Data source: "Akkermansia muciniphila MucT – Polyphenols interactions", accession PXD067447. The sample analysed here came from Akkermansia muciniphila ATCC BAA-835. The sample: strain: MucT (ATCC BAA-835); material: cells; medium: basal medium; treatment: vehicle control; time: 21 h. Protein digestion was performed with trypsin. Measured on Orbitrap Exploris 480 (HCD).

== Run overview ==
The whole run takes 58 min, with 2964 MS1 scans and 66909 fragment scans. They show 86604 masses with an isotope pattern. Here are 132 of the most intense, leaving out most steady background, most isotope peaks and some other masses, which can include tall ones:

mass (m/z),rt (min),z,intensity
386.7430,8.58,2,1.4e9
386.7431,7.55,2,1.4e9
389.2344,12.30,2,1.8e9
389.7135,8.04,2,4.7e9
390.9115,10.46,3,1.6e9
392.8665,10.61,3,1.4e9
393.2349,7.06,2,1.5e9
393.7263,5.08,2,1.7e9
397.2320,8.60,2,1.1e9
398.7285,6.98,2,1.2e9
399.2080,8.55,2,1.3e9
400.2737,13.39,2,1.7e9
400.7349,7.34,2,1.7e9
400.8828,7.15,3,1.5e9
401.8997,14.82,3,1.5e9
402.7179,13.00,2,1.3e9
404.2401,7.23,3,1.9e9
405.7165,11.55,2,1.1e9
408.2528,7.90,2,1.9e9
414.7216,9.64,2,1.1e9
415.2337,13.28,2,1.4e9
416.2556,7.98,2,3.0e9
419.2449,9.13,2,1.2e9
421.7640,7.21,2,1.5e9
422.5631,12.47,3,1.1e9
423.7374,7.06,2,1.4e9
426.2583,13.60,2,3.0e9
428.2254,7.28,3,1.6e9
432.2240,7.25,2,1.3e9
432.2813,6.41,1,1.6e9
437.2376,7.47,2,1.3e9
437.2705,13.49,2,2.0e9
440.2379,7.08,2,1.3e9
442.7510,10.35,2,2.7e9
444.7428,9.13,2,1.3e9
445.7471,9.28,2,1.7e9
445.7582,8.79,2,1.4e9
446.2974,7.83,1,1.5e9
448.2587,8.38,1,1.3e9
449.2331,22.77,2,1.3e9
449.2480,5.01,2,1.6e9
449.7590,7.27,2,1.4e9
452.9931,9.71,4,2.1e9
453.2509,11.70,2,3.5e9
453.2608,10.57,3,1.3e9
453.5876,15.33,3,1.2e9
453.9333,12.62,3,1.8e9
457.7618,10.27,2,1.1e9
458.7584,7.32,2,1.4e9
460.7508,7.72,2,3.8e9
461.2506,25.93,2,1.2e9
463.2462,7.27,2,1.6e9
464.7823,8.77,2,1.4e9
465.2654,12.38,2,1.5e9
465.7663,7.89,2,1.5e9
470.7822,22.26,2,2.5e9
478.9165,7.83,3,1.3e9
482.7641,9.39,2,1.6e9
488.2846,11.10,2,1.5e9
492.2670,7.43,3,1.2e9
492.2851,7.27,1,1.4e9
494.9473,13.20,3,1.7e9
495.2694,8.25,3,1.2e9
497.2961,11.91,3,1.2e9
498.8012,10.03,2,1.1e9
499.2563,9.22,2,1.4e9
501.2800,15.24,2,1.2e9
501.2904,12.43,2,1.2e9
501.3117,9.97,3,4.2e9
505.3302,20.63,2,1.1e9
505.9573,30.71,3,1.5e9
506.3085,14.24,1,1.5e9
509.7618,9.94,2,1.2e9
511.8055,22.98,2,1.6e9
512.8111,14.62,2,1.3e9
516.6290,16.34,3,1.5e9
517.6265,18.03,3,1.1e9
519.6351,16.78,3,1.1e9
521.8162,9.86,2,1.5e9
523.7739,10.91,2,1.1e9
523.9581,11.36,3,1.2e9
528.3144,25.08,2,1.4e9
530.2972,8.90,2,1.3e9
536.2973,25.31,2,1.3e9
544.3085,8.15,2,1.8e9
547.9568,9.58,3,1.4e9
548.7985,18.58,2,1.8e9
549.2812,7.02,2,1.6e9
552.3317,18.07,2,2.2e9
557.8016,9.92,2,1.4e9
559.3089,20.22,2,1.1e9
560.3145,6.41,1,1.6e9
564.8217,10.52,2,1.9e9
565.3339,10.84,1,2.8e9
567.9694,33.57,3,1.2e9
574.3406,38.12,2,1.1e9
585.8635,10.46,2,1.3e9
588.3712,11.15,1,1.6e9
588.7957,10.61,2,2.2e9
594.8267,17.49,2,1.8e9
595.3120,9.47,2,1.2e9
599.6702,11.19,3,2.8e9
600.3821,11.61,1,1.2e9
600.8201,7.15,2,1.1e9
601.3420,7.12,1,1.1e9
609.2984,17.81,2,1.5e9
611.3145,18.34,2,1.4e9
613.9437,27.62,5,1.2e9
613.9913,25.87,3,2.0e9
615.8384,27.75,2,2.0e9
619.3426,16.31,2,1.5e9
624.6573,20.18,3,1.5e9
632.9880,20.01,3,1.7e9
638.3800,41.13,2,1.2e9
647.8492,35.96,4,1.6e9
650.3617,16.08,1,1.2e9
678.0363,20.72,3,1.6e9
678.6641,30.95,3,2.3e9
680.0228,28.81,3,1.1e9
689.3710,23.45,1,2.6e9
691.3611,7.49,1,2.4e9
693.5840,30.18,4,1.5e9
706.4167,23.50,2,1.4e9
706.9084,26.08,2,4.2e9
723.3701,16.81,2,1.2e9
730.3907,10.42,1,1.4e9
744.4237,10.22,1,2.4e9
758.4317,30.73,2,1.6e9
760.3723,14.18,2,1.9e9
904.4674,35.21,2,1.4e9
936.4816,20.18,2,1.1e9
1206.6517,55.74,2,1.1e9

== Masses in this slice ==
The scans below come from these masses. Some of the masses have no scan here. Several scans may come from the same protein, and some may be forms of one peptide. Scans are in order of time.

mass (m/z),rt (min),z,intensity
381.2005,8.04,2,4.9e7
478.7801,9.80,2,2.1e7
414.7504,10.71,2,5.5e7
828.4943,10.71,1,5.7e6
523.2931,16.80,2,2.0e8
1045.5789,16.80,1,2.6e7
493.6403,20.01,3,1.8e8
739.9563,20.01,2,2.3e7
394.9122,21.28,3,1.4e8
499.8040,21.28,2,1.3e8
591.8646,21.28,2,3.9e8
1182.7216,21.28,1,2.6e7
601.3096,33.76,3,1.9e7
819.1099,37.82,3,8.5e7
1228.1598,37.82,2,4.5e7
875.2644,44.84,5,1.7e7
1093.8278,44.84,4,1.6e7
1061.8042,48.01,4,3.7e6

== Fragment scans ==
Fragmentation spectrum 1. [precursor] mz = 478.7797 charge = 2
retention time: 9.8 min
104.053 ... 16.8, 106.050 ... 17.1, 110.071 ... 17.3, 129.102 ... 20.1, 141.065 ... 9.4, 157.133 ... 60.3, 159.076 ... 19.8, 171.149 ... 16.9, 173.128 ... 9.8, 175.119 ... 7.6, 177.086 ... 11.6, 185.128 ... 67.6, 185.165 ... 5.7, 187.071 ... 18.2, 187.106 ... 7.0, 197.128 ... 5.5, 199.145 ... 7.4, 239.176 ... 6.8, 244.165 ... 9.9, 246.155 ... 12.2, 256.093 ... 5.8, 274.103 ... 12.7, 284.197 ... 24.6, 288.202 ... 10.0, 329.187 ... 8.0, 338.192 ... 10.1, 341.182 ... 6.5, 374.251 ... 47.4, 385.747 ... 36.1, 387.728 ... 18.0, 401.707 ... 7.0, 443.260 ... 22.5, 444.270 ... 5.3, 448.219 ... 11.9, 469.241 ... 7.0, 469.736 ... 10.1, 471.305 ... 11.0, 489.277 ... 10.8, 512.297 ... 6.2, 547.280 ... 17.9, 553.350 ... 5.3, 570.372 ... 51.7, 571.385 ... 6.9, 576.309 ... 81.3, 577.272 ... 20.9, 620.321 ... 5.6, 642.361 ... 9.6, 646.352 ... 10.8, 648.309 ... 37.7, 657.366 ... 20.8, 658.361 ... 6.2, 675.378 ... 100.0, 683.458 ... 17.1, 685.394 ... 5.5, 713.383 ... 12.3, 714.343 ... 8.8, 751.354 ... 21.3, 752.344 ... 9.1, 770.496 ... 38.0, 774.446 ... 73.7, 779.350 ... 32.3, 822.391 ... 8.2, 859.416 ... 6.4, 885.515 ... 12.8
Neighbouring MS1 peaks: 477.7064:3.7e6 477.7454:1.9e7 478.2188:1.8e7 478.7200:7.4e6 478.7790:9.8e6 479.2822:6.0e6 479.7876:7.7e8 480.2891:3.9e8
Match: ADSIVRAPK [99%]
Fragment ions: 129.102 [y1-H2O], 159.076 [a2], 187.071 [b2], 244.165 [y2], 256.093 [b3-H2O], 274.103 [b3], 385.747 [y7²⁺], 443.260 [y8²⁺], 471.305 [y4], 553.350 [y5-NH3], 570.372 [y5], 642.361 [b6], 683.458 [y6], 770.496 [y7], 885.515 [y8]

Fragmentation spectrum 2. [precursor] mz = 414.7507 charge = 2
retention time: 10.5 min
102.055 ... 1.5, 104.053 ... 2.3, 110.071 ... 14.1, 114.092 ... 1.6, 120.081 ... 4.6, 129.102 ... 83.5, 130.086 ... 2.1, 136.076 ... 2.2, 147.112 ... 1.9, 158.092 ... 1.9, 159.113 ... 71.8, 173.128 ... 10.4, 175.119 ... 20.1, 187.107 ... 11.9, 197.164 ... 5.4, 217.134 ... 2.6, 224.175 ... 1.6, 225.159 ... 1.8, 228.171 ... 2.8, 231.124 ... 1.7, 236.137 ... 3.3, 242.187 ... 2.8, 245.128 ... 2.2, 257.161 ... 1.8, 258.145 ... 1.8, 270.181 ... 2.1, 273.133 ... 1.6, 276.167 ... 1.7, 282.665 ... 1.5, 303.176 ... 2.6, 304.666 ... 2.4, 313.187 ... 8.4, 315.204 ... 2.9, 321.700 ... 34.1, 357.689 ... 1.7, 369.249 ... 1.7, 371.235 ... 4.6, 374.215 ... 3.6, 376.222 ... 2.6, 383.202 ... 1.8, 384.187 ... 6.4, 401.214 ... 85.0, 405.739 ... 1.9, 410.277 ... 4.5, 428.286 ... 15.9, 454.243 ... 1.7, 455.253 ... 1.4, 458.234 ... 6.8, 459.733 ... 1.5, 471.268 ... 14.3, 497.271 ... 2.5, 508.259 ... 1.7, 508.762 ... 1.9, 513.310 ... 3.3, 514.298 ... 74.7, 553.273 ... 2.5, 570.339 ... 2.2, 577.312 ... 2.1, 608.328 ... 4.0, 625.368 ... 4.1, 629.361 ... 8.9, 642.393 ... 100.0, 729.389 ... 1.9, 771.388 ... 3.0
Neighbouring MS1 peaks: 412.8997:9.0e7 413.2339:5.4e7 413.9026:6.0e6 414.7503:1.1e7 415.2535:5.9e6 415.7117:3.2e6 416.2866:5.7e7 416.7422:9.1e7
Match: SVKLPER [99%]
Fragment ions: 102.055 [imm E], 158.092 [y1-NH3], 159.113 [a2], 175.119 [y1], 187.107 [b2], 228.171 [internal VK], 242.187 [internal KL], 313.187 [y5-NH3²⁺], 315.204 [b3], 321.700 [y5²⁺], 371.235 [y6²⁺], 383.202 [y3-H2O], 384.187 [y3-NH3], 401.214 [y3], 410.277 [b4-H2O], 428.286 [b4], 497.271 [y4-NH3], 514.298 [y4], 625.368 [y5-NH3], 642.393 [y5]
Probable co-eluting peptide: DKHKMPFYHPAQR/4 at m/z 414.46, with 303.176 [y2], 374.215 [y3], 471.268 [y4], 608.328 [y5], 771.388 [y6]

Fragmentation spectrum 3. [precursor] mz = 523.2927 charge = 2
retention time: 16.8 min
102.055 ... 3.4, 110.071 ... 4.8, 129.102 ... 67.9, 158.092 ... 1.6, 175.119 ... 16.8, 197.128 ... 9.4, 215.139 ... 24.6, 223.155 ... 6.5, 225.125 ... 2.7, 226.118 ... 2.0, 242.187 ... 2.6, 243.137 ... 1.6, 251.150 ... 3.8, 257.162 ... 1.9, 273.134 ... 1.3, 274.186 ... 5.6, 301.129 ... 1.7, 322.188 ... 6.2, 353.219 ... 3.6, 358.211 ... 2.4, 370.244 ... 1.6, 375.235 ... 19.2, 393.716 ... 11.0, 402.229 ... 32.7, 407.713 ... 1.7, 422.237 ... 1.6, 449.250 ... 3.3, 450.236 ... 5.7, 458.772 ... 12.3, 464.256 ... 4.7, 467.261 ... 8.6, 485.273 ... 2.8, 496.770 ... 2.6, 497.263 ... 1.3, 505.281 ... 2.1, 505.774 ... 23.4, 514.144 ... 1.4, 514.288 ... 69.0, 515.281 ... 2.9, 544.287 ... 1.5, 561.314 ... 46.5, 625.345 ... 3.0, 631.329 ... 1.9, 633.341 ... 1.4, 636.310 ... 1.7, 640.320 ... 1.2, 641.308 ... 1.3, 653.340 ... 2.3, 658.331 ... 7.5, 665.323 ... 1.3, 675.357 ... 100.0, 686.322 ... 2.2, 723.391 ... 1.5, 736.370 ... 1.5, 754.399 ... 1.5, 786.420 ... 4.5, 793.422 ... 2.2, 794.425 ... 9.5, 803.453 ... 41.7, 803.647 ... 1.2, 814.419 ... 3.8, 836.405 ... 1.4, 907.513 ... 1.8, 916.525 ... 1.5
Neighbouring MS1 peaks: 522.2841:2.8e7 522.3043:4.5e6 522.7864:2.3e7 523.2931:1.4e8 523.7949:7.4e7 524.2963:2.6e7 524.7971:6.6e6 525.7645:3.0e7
Match: ELKNWTVR [99%]
Fragment ions: 102.055 [a1], 158.092 [y1-NH3], 175.119 [y1], 215.139 [a2], 225.125 [b2-H2O], 242.187 [internal LK], 257.162 [y2-NH3], 273.134 [internal NW-CO], 274.186 [y2], 301.129 [internal NW], 353.219 [b3-H2O], 358.211 [y3-NH3], 375.235 [y3], 393.716 [y6-NH3²⁺], 402.229 [y6²⁺], 458.772 [y7²⁺], 467.261 [b4-H2O], 485.273 [b4], 514.288 [prec-H2O²⁺], 544.287 [y4-NH3], 561.314 [y4], 653.340 [b5-H2O], 658.331 [y5-NH3], 675.357 [y5], 786.420 [y6-NH3], 803.453 [y6]

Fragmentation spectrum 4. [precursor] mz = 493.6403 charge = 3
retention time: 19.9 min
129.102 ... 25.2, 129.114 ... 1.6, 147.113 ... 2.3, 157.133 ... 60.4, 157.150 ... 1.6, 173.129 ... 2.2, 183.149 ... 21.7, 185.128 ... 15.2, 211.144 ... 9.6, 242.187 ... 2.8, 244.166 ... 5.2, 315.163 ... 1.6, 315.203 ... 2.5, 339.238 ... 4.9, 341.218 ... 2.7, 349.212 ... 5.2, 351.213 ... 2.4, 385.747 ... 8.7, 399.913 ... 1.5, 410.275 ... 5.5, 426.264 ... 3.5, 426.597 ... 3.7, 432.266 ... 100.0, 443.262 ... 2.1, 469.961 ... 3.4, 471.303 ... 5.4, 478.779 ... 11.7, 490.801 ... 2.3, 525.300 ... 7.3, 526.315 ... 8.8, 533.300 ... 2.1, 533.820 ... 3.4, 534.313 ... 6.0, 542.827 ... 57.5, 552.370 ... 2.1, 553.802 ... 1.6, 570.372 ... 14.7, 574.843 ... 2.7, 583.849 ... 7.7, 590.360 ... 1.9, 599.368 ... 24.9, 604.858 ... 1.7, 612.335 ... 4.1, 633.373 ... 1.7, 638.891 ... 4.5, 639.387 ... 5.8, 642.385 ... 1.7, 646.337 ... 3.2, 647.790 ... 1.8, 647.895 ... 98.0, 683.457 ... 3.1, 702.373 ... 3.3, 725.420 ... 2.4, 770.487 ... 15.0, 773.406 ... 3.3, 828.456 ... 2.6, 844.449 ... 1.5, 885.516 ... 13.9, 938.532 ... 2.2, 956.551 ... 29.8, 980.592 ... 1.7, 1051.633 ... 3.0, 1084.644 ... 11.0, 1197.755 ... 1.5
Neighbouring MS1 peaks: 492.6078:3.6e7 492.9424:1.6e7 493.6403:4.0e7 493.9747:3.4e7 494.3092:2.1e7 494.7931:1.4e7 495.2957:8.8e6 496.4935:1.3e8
Relative to scan 1, this peptide measures about 522.35 Da heavier. Recurring here: that scan's y2, y4, y5, y6, y7, y7²⁺, y8 and y8²⁺.
Match: ALPLKADSIVRAPK [99%]
Fragment ions: 129.102 [y1-H2O], 129.114 [imm R], 147.113 [y1], 157.133 [a2], 183.149 [internal LP-CO], 185.128 [b2], 211.144 [internal LP], 242.187 [internal LK], 244.166 [y2], 315.163 [internal KAD], 315.203 [y3], 339.238 [internal PLK], 385.747 [y7²⁺], 399.913 [y11³⁺], 410.275 [internal PLKA], 432.266 [y12³⁺], 443.262 [y8²⁺], 469.961 [y13³⁺], 471.303 [y4], 478.779 [y9²⁺], 525.300 [internal PLKAD], 533.820 [y10-H2O²⁺], 534.313 [y10-NH3²⁺], 542.827 [y10²⁺], 570.372 [y5], 590.360 [y11-H2O²⁺], 599.368 [y11²⁺], 612.335 [internal PLKADS], 638.891 [y12-H2O²⁺], 639.387 [y12-NH3²⁺], 647.895 [y12²⁺], 683.457 [y6], 770.487 [y7], 885.516 [y8], 938.532 [y9-H2O], 956.551 [y9], 1084.644 [y10]

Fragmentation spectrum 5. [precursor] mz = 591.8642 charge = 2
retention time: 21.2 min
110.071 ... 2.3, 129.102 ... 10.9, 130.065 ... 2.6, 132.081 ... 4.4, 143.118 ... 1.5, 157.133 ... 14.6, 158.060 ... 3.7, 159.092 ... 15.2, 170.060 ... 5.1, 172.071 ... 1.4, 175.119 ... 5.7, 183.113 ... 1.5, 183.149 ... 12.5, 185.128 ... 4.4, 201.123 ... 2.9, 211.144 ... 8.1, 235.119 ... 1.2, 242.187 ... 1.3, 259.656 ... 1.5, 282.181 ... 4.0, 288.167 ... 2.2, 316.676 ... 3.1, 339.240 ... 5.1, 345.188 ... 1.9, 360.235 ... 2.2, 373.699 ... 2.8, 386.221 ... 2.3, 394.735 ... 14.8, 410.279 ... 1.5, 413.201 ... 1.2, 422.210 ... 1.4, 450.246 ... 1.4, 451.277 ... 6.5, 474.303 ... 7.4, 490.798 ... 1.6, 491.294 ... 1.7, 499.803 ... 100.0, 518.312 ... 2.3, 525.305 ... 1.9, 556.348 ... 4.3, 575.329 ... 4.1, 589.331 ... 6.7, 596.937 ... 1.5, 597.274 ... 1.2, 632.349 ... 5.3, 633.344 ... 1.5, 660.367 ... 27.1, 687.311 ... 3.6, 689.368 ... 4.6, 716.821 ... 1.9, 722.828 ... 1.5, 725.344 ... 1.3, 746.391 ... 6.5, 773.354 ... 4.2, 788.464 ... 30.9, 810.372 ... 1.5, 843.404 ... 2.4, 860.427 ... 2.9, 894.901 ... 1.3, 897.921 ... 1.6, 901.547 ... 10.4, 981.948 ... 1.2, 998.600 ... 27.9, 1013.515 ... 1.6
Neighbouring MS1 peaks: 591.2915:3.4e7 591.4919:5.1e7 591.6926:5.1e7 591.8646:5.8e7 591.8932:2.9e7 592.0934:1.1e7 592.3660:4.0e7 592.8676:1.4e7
Relative to scan 4, this peptide measures about 296.19 Da lighter. The peaks in common include scan 4's b2. Moved by the same mass: scan 4's y4 to 175.119 (y1 here), y7 to 474.303 (y4 here), y8 to 589.331 (y5 here), y9 to 660.367 (y6 here), y10 to 788.464 (y7 here).
Match: ALPLKADSIVR [99%]
Fragment ions: 157.133 [a2], 175.119 [y1], 183.113 [internal SI-H2O], 183.149 [internal LP-CO], 185.128 [b2], 201.123 [internal SI], 211.144 [internal LP], 242.187 [internal LK], 282.181 [b3], 339.240 [internal PLK], 386.221 [y7-NH3²⁺], 394.735 [y7²⁺], 410.279 [internal PLKA], 451.277 [y8²⁺], 474.303 [y4], 490.798 [y9-H2O²⁺], 491.294 [y9-NH3²⁺], 499.803 [y9²⁺], 525.305 [internal PLKAD], 556.348 [y10²⁺], 589.331 [y5], 660.367 [y6], 788.464 [y7], 901.547 [y8], 998.600 [y9]
Probable co-eluting peptide: WGGSEKGHVNYPHWSTVGLNGGGGGTGKR/5 at m/z 591.29, with 360.235 [y3], 575.329 [y6], 632.349 [y7], 689.368 [y8], 746.391 [y9]

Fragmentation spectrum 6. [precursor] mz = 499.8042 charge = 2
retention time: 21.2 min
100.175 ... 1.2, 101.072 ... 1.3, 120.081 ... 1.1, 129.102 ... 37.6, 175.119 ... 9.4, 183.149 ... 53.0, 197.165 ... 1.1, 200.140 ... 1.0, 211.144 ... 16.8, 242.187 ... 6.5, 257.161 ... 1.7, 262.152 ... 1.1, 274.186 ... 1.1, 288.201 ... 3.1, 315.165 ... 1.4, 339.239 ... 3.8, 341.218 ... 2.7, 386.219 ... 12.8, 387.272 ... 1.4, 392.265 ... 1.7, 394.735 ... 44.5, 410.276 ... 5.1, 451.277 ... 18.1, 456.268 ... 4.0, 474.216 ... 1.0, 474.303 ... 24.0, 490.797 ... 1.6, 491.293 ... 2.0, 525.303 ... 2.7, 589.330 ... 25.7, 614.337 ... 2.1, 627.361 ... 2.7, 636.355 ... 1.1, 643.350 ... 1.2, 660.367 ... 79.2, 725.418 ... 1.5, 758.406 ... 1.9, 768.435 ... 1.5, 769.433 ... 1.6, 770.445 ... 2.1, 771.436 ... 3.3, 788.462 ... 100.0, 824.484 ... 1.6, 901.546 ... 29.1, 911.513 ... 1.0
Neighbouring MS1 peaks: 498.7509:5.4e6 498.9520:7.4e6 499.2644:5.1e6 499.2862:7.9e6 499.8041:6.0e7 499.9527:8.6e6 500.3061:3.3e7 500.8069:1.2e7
Relative to scan 5, the neutral mass is about 184.12 Da lighter. The two peak together, so the shorter may have broken off the longer in the ion source. Shared peaks include scan 5's y1, y4, y5, y6, y7, y7²⁺, y8 and y8²⁺.
Match: PLKADSIVR [99%]
Fragment ions: 175.119 [y1], 183.149 [a2], 200.140 [internal KA], 211.144 [b2], 242.187 [internal LK], 257.161 [y2-NH3], 274.186 [y2], 315.165 [internal KAD], 339.239 [b3], 386.219 [y7-NH3²⁺], 387.272 [y3], 392.265 [b4-H2O], 394.735 [y7²⁺], 410.276 [b4], 451.277 [y8²⁺], 474.303 [y4], 490.797 [prec-H2O²⁺], 491.293 [prec-NH3²⁺], 525.303 [b5], 589.330 [y5], 660.367 [y6], 725.418 [b7], 770.445 [y7-H2O], 771.436 [y7-NH3], 788.462 [y7], 824.484 [b8], 901.546 [y8]

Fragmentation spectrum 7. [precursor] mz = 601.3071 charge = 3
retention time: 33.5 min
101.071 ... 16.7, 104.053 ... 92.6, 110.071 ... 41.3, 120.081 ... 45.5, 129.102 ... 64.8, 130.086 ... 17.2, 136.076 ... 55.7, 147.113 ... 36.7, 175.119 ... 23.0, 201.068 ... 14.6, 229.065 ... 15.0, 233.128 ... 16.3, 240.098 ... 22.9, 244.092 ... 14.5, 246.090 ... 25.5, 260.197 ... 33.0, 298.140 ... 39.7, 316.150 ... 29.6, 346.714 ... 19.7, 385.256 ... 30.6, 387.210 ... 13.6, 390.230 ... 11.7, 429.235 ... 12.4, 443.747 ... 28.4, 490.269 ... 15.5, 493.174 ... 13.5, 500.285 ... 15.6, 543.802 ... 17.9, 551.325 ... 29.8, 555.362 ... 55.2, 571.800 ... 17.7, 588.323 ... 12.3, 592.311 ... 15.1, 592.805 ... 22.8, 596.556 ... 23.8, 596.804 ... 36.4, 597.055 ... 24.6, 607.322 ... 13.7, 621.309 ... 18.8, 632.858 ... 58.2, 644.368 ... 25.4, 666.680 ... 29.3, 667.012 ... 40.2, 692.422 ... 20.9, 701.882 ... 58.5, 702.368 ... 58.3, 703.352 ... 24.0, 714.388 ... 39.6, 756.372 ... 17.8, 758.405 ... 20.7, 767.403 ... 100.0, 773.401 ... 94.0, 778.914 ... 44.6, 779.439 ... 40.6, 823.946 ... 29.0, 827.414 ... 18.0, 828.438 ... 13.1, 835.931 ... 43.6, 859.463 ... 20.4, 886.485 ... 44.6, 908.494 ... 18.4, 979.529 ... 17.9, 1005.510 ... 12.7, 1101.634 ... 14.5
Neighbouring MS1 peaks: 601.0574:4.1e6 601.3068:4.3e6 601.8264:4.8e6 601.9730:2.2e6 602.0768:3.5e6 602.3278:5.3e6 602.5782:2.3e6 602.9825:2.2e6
Match: MNEYYAQMREIILK [99%]
Fragment ions: 101.071 [imm Q], 104.053 [imm M], 129.102 [y1-H2O], 130.086 [y1-NH3], 136.076 [imm Y], 147.113 [y1], 229.065 [b2-NH3], 246.090 [b2], 260.197 [y2], 551.325 [y9²⁺], 632.858 [y10²⁺], 714.388 [y11²⁺], 778.914 [y12²⁺], 827.414 [y13-NH3²⁺], 835.931 [y13²⁺], 1101.634 [y9]

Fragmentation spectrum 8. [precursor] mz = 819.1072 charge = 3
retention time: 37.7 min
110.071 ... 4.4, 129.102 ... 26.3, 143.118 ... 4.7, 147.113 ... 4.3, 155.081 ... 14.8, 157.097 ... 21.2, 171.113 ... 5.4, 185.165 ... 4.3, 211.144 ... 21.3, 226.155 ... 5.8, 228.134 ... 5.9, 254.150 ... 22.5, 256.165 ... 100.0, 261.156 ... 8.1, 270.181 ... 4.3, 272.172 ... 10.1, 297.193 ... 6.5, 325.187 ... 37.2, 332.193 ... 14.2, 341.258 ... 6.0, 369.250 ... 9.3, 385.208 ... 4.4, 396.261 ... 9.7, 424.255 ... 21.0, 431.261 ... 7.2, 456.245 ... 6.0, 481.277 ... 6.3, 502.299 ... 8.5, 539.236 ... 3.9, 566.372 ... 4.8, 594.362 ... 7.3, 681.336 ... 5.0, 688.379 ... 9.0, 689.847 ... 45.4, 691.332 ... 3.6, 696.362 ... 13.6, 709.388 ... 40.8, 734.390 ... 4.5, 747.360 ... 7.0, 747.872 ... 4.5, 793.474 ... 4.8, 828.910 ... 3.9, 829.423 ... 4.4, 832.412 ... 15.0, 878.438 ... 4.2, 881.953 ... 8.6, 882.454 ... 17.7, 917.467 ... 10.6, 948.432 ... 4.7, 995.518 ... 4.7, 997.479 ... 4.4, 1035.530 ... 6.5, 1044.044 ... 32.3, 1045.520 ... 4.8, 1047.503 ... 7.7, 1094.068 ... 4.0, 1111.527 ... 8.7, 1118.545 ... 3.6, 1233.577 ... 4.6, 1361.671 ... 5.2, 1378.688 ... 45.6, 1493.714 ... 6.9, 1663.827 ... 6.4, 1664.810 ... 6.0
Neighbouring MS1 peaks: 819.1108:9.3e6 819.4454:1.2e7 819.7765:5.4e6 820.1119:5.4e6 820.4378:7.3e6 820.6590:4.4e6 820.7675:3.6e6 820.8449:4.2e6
Match: GVVLPGVAVGLDPGLNDGHWAVANK [99%]
Fragment ions: 110.071 [imm H], 129.102 [a2], 143.118 [internal VA-CO], 147.113 [y1], 155.081 [internal PG], 157.097 [b2], 171.113 [internal VA], 211.144 [internal LP], 228.134 [internal LN], 254.150 [internal PGV], 256.165 [b3], 261.156 [y2], 270.181 [internal VAV], 325.187 [internal PGVA], 332.193 [y3], 369.250 [b4], 385.208 [internal VGLD], 424.255 [internal PGVAV], 431.261 [y4], 481.277 [internal PGVAVG], 502.299 [y5], 681.336 [y13-NH3²⁺], 688.379 [y6], 689.847 [y13²⁺], 747.360 [y14²⁺], 832.412 [y16²⁺], 881.953 [y17²⁺], 882.454 [y8], 917.467 [y18²⁺], 995.518 [y20²⁺], 997.479 [y9], 1035.530 [y21-NH3²⁺], 1044.044 [y21²⁺], 1111.527 [y10], 1361.671 [y13-NH3], 1378.688 [y13], 1493.714 [y14], 1663.827 [y16]

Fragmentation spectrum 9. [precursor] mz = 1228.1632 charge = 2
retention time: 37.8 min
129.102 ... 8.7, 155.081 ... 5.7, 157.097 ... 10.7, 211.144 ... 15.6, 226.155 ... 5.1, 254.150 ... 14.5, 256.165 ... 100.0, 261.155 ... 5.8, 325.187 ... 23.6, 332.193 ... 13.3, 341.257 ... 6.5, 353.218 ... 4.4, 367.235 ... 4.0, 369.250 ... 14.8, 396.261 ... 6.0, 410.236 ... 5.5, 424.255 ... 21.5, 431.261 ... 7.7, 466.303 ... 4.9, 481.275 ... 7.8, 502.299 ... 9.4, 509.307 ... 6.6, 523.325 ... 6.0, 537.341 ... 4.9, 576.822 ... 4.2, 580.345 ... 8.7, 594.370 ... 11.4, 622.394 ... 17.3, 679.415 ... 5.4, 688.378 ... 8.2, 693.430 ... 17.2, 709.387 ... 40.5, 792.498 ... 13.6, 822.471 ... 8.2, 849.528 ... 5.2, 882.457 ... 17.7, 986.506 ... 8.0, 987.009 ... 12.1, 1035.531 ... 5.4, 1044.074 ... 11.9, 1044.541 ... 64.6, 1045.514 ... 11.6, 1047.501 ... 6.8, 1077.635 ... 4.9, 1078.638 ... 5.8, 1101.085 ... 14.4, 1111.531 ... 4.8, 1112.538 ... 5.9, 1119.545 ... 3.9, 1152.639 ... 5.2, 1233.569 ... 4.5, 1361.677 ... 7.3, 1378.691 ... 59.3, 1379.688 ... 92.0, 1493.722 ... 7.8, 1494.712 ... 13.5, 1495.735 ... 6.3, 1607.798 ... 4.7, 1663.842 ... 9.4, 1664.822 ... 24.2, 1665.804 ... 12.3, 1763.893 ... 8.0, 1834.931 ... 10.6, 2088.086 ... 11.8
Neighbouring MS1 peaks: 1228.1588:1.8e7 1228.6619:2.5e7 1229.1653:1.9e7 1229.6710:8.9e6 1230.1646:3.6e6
Same neutral mass as scan 8, at another charge and at about the same time. The peaks in common include scan 8's y3, y4, y5, y6, y8, y10, y13 and y14.
Match: GVVLPGVAVGLDPGLNDGHWAVANK [99%]
Fragment ions: 129.102 [a2], 155.081 [internal PG], 157.097 [b2], 211.144 [internal LP], 254.150 [internal PGV], 256.165 [b3], 261.155 [y2], 325.187 [internal PGVA], 332.193 [y3], 341.257 [a4], 367.235 [internal VLPG], 369.250 [b4], 424.255 [internal PGVAV], 431.261 [y4], 466.303 [b5], 481.275 [internal PGVAVG], 502.299 [y5], 523.325 [b6], 622.394 [b7], 688.378 [y6], 693.430 [b8], 792.498 [b9], 849.528 [b10], 882.457 [y8], 986.506 [y20-H2O²⁺], 987.009 [y20-NH3²⁺], 1035.531 [y21-NH3²⁺], 1077.635 [b12], 1078.638 [b12+i], 1111.531 [y10], 1112.538 [y10+i], 1378.691 [y13], 1379.688 [y13+i], 1493.722 [y14]

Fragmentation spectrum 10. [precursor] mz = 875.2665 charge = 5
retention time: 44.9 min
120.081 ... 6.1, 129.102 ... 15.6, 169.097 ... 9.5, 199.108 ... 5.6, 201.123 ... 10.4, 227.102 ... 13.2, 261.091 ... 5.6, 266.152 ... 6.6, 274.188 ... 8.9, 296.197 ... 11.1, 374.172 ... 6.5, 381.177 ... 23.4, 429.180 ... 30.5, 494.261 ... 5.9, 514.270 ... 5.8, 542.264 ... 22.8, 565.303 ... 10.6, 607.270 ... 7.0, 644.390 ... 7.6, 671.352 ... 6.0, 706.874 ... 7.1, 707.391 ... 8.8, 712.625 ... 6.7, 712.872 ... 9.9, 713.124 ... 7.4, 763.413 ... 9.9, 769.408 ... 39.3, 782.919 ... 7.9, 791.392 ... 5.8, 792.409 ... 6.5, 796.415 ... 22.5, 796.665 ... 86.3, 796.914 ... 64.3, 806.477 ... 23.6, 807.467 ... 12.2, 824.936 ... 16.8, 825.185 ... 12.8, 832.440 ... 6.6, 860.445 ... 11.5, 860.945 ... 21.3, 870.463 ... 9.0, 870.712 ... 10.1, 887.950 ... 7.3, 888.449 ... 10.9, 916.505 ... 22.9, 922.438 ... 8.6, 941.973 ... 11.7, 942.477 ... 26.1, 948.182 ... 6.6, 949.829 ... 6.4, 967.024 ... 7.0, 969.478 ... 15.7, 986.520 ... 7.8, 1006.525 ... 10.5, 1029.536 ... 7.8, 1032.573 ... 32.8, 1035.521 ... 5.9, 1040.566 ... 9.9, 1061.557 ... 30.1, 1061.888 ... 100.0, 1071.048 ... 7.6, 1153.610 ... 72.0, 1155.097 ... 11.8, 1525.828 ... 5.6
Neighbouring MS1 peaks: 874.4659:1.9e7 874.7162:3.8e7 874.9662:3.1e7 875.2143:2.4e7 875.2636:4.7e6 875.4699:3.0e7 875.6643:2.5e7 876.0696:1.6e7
Match: KLPPEAAVPEPPADIPAMEIPEFTPAVHAGLWENLPKPFR [90%]
Fragment ions: 120.081 [imm F], 266.152 [internal PPA], 374.172 [internal MEI], 381.177 [internal PPAD], 429.180 [internal PAME], 494.261 [internal PPADI], 542.264 [internal PAMEI], 607.270 [internal PEPPAD], 644.390 [y5], 706.874 [b14²⁺], 763.413 [b15²⁺], 769.408 [y20³⁺], 782.919 [y13²⁺], 806.477 [b8], 916.505 [y16²⁺], 949.829 [y25³⁺], 967.024 [y17²⁺], 1032.573 [b10], 1040.566 [y18²⁺], 1153.610 [y20²⁺], 1525.828 [b15]

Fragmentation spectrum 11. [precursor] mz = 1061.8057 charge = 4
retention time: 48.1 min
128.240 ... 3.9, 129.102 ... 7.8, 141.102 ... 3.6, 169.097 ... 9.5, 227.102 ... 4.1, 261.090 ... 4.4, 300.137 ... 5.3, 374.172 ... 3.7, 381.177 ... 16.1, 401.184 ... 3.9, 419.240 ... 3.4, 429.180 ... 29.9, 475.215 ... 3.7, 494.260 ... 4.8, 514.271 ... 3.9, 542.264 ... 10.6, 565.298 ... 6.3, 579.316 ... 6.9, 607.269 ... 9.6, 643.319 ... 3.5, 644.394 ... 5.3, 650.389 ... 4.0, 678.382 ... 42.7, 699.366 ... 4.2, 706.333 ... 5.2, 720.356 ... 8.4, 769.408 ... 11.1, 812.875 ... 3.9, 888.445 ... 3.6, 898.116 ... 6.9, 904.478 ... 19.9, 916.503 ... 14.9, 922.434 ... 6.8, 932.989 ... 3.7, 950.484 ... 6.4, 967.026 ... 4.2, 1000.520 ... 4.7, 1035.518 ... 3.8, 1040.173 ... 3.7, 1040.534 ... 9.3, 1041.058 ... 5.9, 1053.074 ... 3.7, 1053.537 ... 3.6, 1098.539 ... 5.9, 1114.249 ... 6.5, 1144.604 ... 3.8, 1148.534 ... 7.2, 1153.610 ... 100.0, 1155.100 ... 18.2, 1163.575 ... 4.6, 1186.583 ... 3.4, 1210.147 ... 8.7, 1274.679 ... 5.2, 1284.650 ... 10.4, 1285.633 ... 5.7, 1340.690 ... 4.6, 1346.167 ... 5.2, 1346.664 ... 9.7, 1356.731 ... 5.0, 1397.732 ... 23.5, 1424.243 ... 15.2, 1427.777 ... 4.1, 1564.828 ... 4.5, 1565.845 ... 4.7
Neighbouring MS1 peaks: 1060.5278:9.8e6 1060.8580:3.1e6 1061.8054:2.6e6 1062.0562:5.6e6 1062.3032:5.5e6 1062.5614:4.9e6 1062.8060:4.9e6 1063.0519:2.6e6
Compared with scan 10, the neutral mass is about 128.10 Da lighter. Shared peaks include scan 10's y5, y16²⁺, y17²⁺, y20²⁺ and y20³⁺. Shifted by that mass: that scan's b8 to 678.382 (b7 here), b10 to 904.478 (b9 here), b15 to 1397.732 (b14 here).
Match: LPPEAAVPEPPADIPAMEIPEFTPAVHAGLWENLPKPFR [90%]
Fragment ions: 141.102 [internal PA-CO], 169.097 [internal PA], 227.102 [internal PE], 261.090 [internal ME], 300.137 [internal PAM], 374.172 [internal MEI], 381.177 [internal PPAD], 419.240 [y3], 429.180 [internal PAME], 494.260 [internal PPADI], 542.264 [internal PAMEI], 565.298 [internal PPEAAV], 579.316 [b6], 607.269 [internal PEPPAD], 644.394 [y5], 650.389 [a7], 678.382 [b7], 769.408 [y20³⁺], 904.478 [b9], 916.503 [y16²⁺], 967.026 [y17²⁺], 1114.249 [y30³⁺], 1144.604 [y20-H2O²⁺], 1153.610 [y20²⁺], 1210.147 [y21²⁺], 1274.679 [y22²⁺], 1284.650 [b13], 1356.731 [y11], 1397.732 [b14], 1424.243 [y25²⁺], 1427.777 [y12], 1564.828 [y13], 1565.845 [b16]

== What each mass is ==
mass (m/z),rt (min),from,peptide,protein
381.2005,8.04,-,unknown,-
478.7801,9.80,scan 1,ADSIVRAPK,Beta-galactosidase (B2UQ71)
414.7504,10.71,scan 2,SVKLPER,Beta-galactosidase (B2UQ71)
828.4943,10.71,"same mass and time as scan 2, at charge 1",SVKLPER,Beta-galactosidase (B2UQ71)
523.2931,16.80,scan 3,ELKNWTVR,Beta-galactosidase (B2UQ71)
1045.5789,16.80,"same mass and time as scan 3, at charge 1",ELKNWTVR,Beta-galactosidase (B2UQ71)
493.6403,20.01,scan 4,ALPLKADSIVRAPK,Beta-galactosidase (B2UQ71)
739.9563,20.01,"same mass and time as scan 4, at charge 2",ALPLKADSIVRAPK,Beta-galactosidase (B2UQ71)
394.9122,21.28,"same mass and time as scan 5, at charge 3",ALPLKADSIVR,Beta-galactosidase (B2UQ71)
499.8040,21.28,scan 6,PLKADSIVR,Beta-galactosidase (B2UQ71)
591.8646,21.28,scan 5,ALPLKADSIVR,Beta-galactosidase (B2UQ71)
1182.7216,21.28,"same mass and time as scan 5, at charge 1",ALPLKADSIVR,Beta-galactosidase (B2UQ71)
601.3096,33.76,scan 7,MNEYYAQMREIILK,Beta-galactosidase (B2UQ71)
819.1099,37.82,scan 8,GVVLPGVAVGLDPGLNDGHWAVANK,Beta-galactosidase (B2UQ71)
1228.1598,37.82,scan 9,GVVLPGVAVGLDPGLNDGHWAVANK,Beta-galactosidase (B2UQ71)
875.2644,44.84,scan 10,KLPPEAAVPEPPADIPAMEIPEFTPAVHAGLWENLPKPFR,Beta-galactosidase (B2UQ71)
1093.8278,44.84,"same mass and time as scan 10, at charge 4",KLPPEAAVPEPPADIPAMEIPEFTPAVHAGLWENLPKPFR,Beta-galactosidase (B2UQ71)
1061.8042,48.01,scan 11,LPPEAAVPEPPADIPAMEIPEFTPAVHAGLWENLPKPFR,Beta-galactosidase (B2UQ71)

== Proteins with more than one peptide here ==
- Scans 1, 2, 3, 4, 5, 6, 7, 8, 9, 10 and 11: 10 peptides of Beta-galactosidase (Amuc_0771, B2UQ71). These scans cover residues 244-268, 357-410, 472-478 and 517-538 of its 643 residues.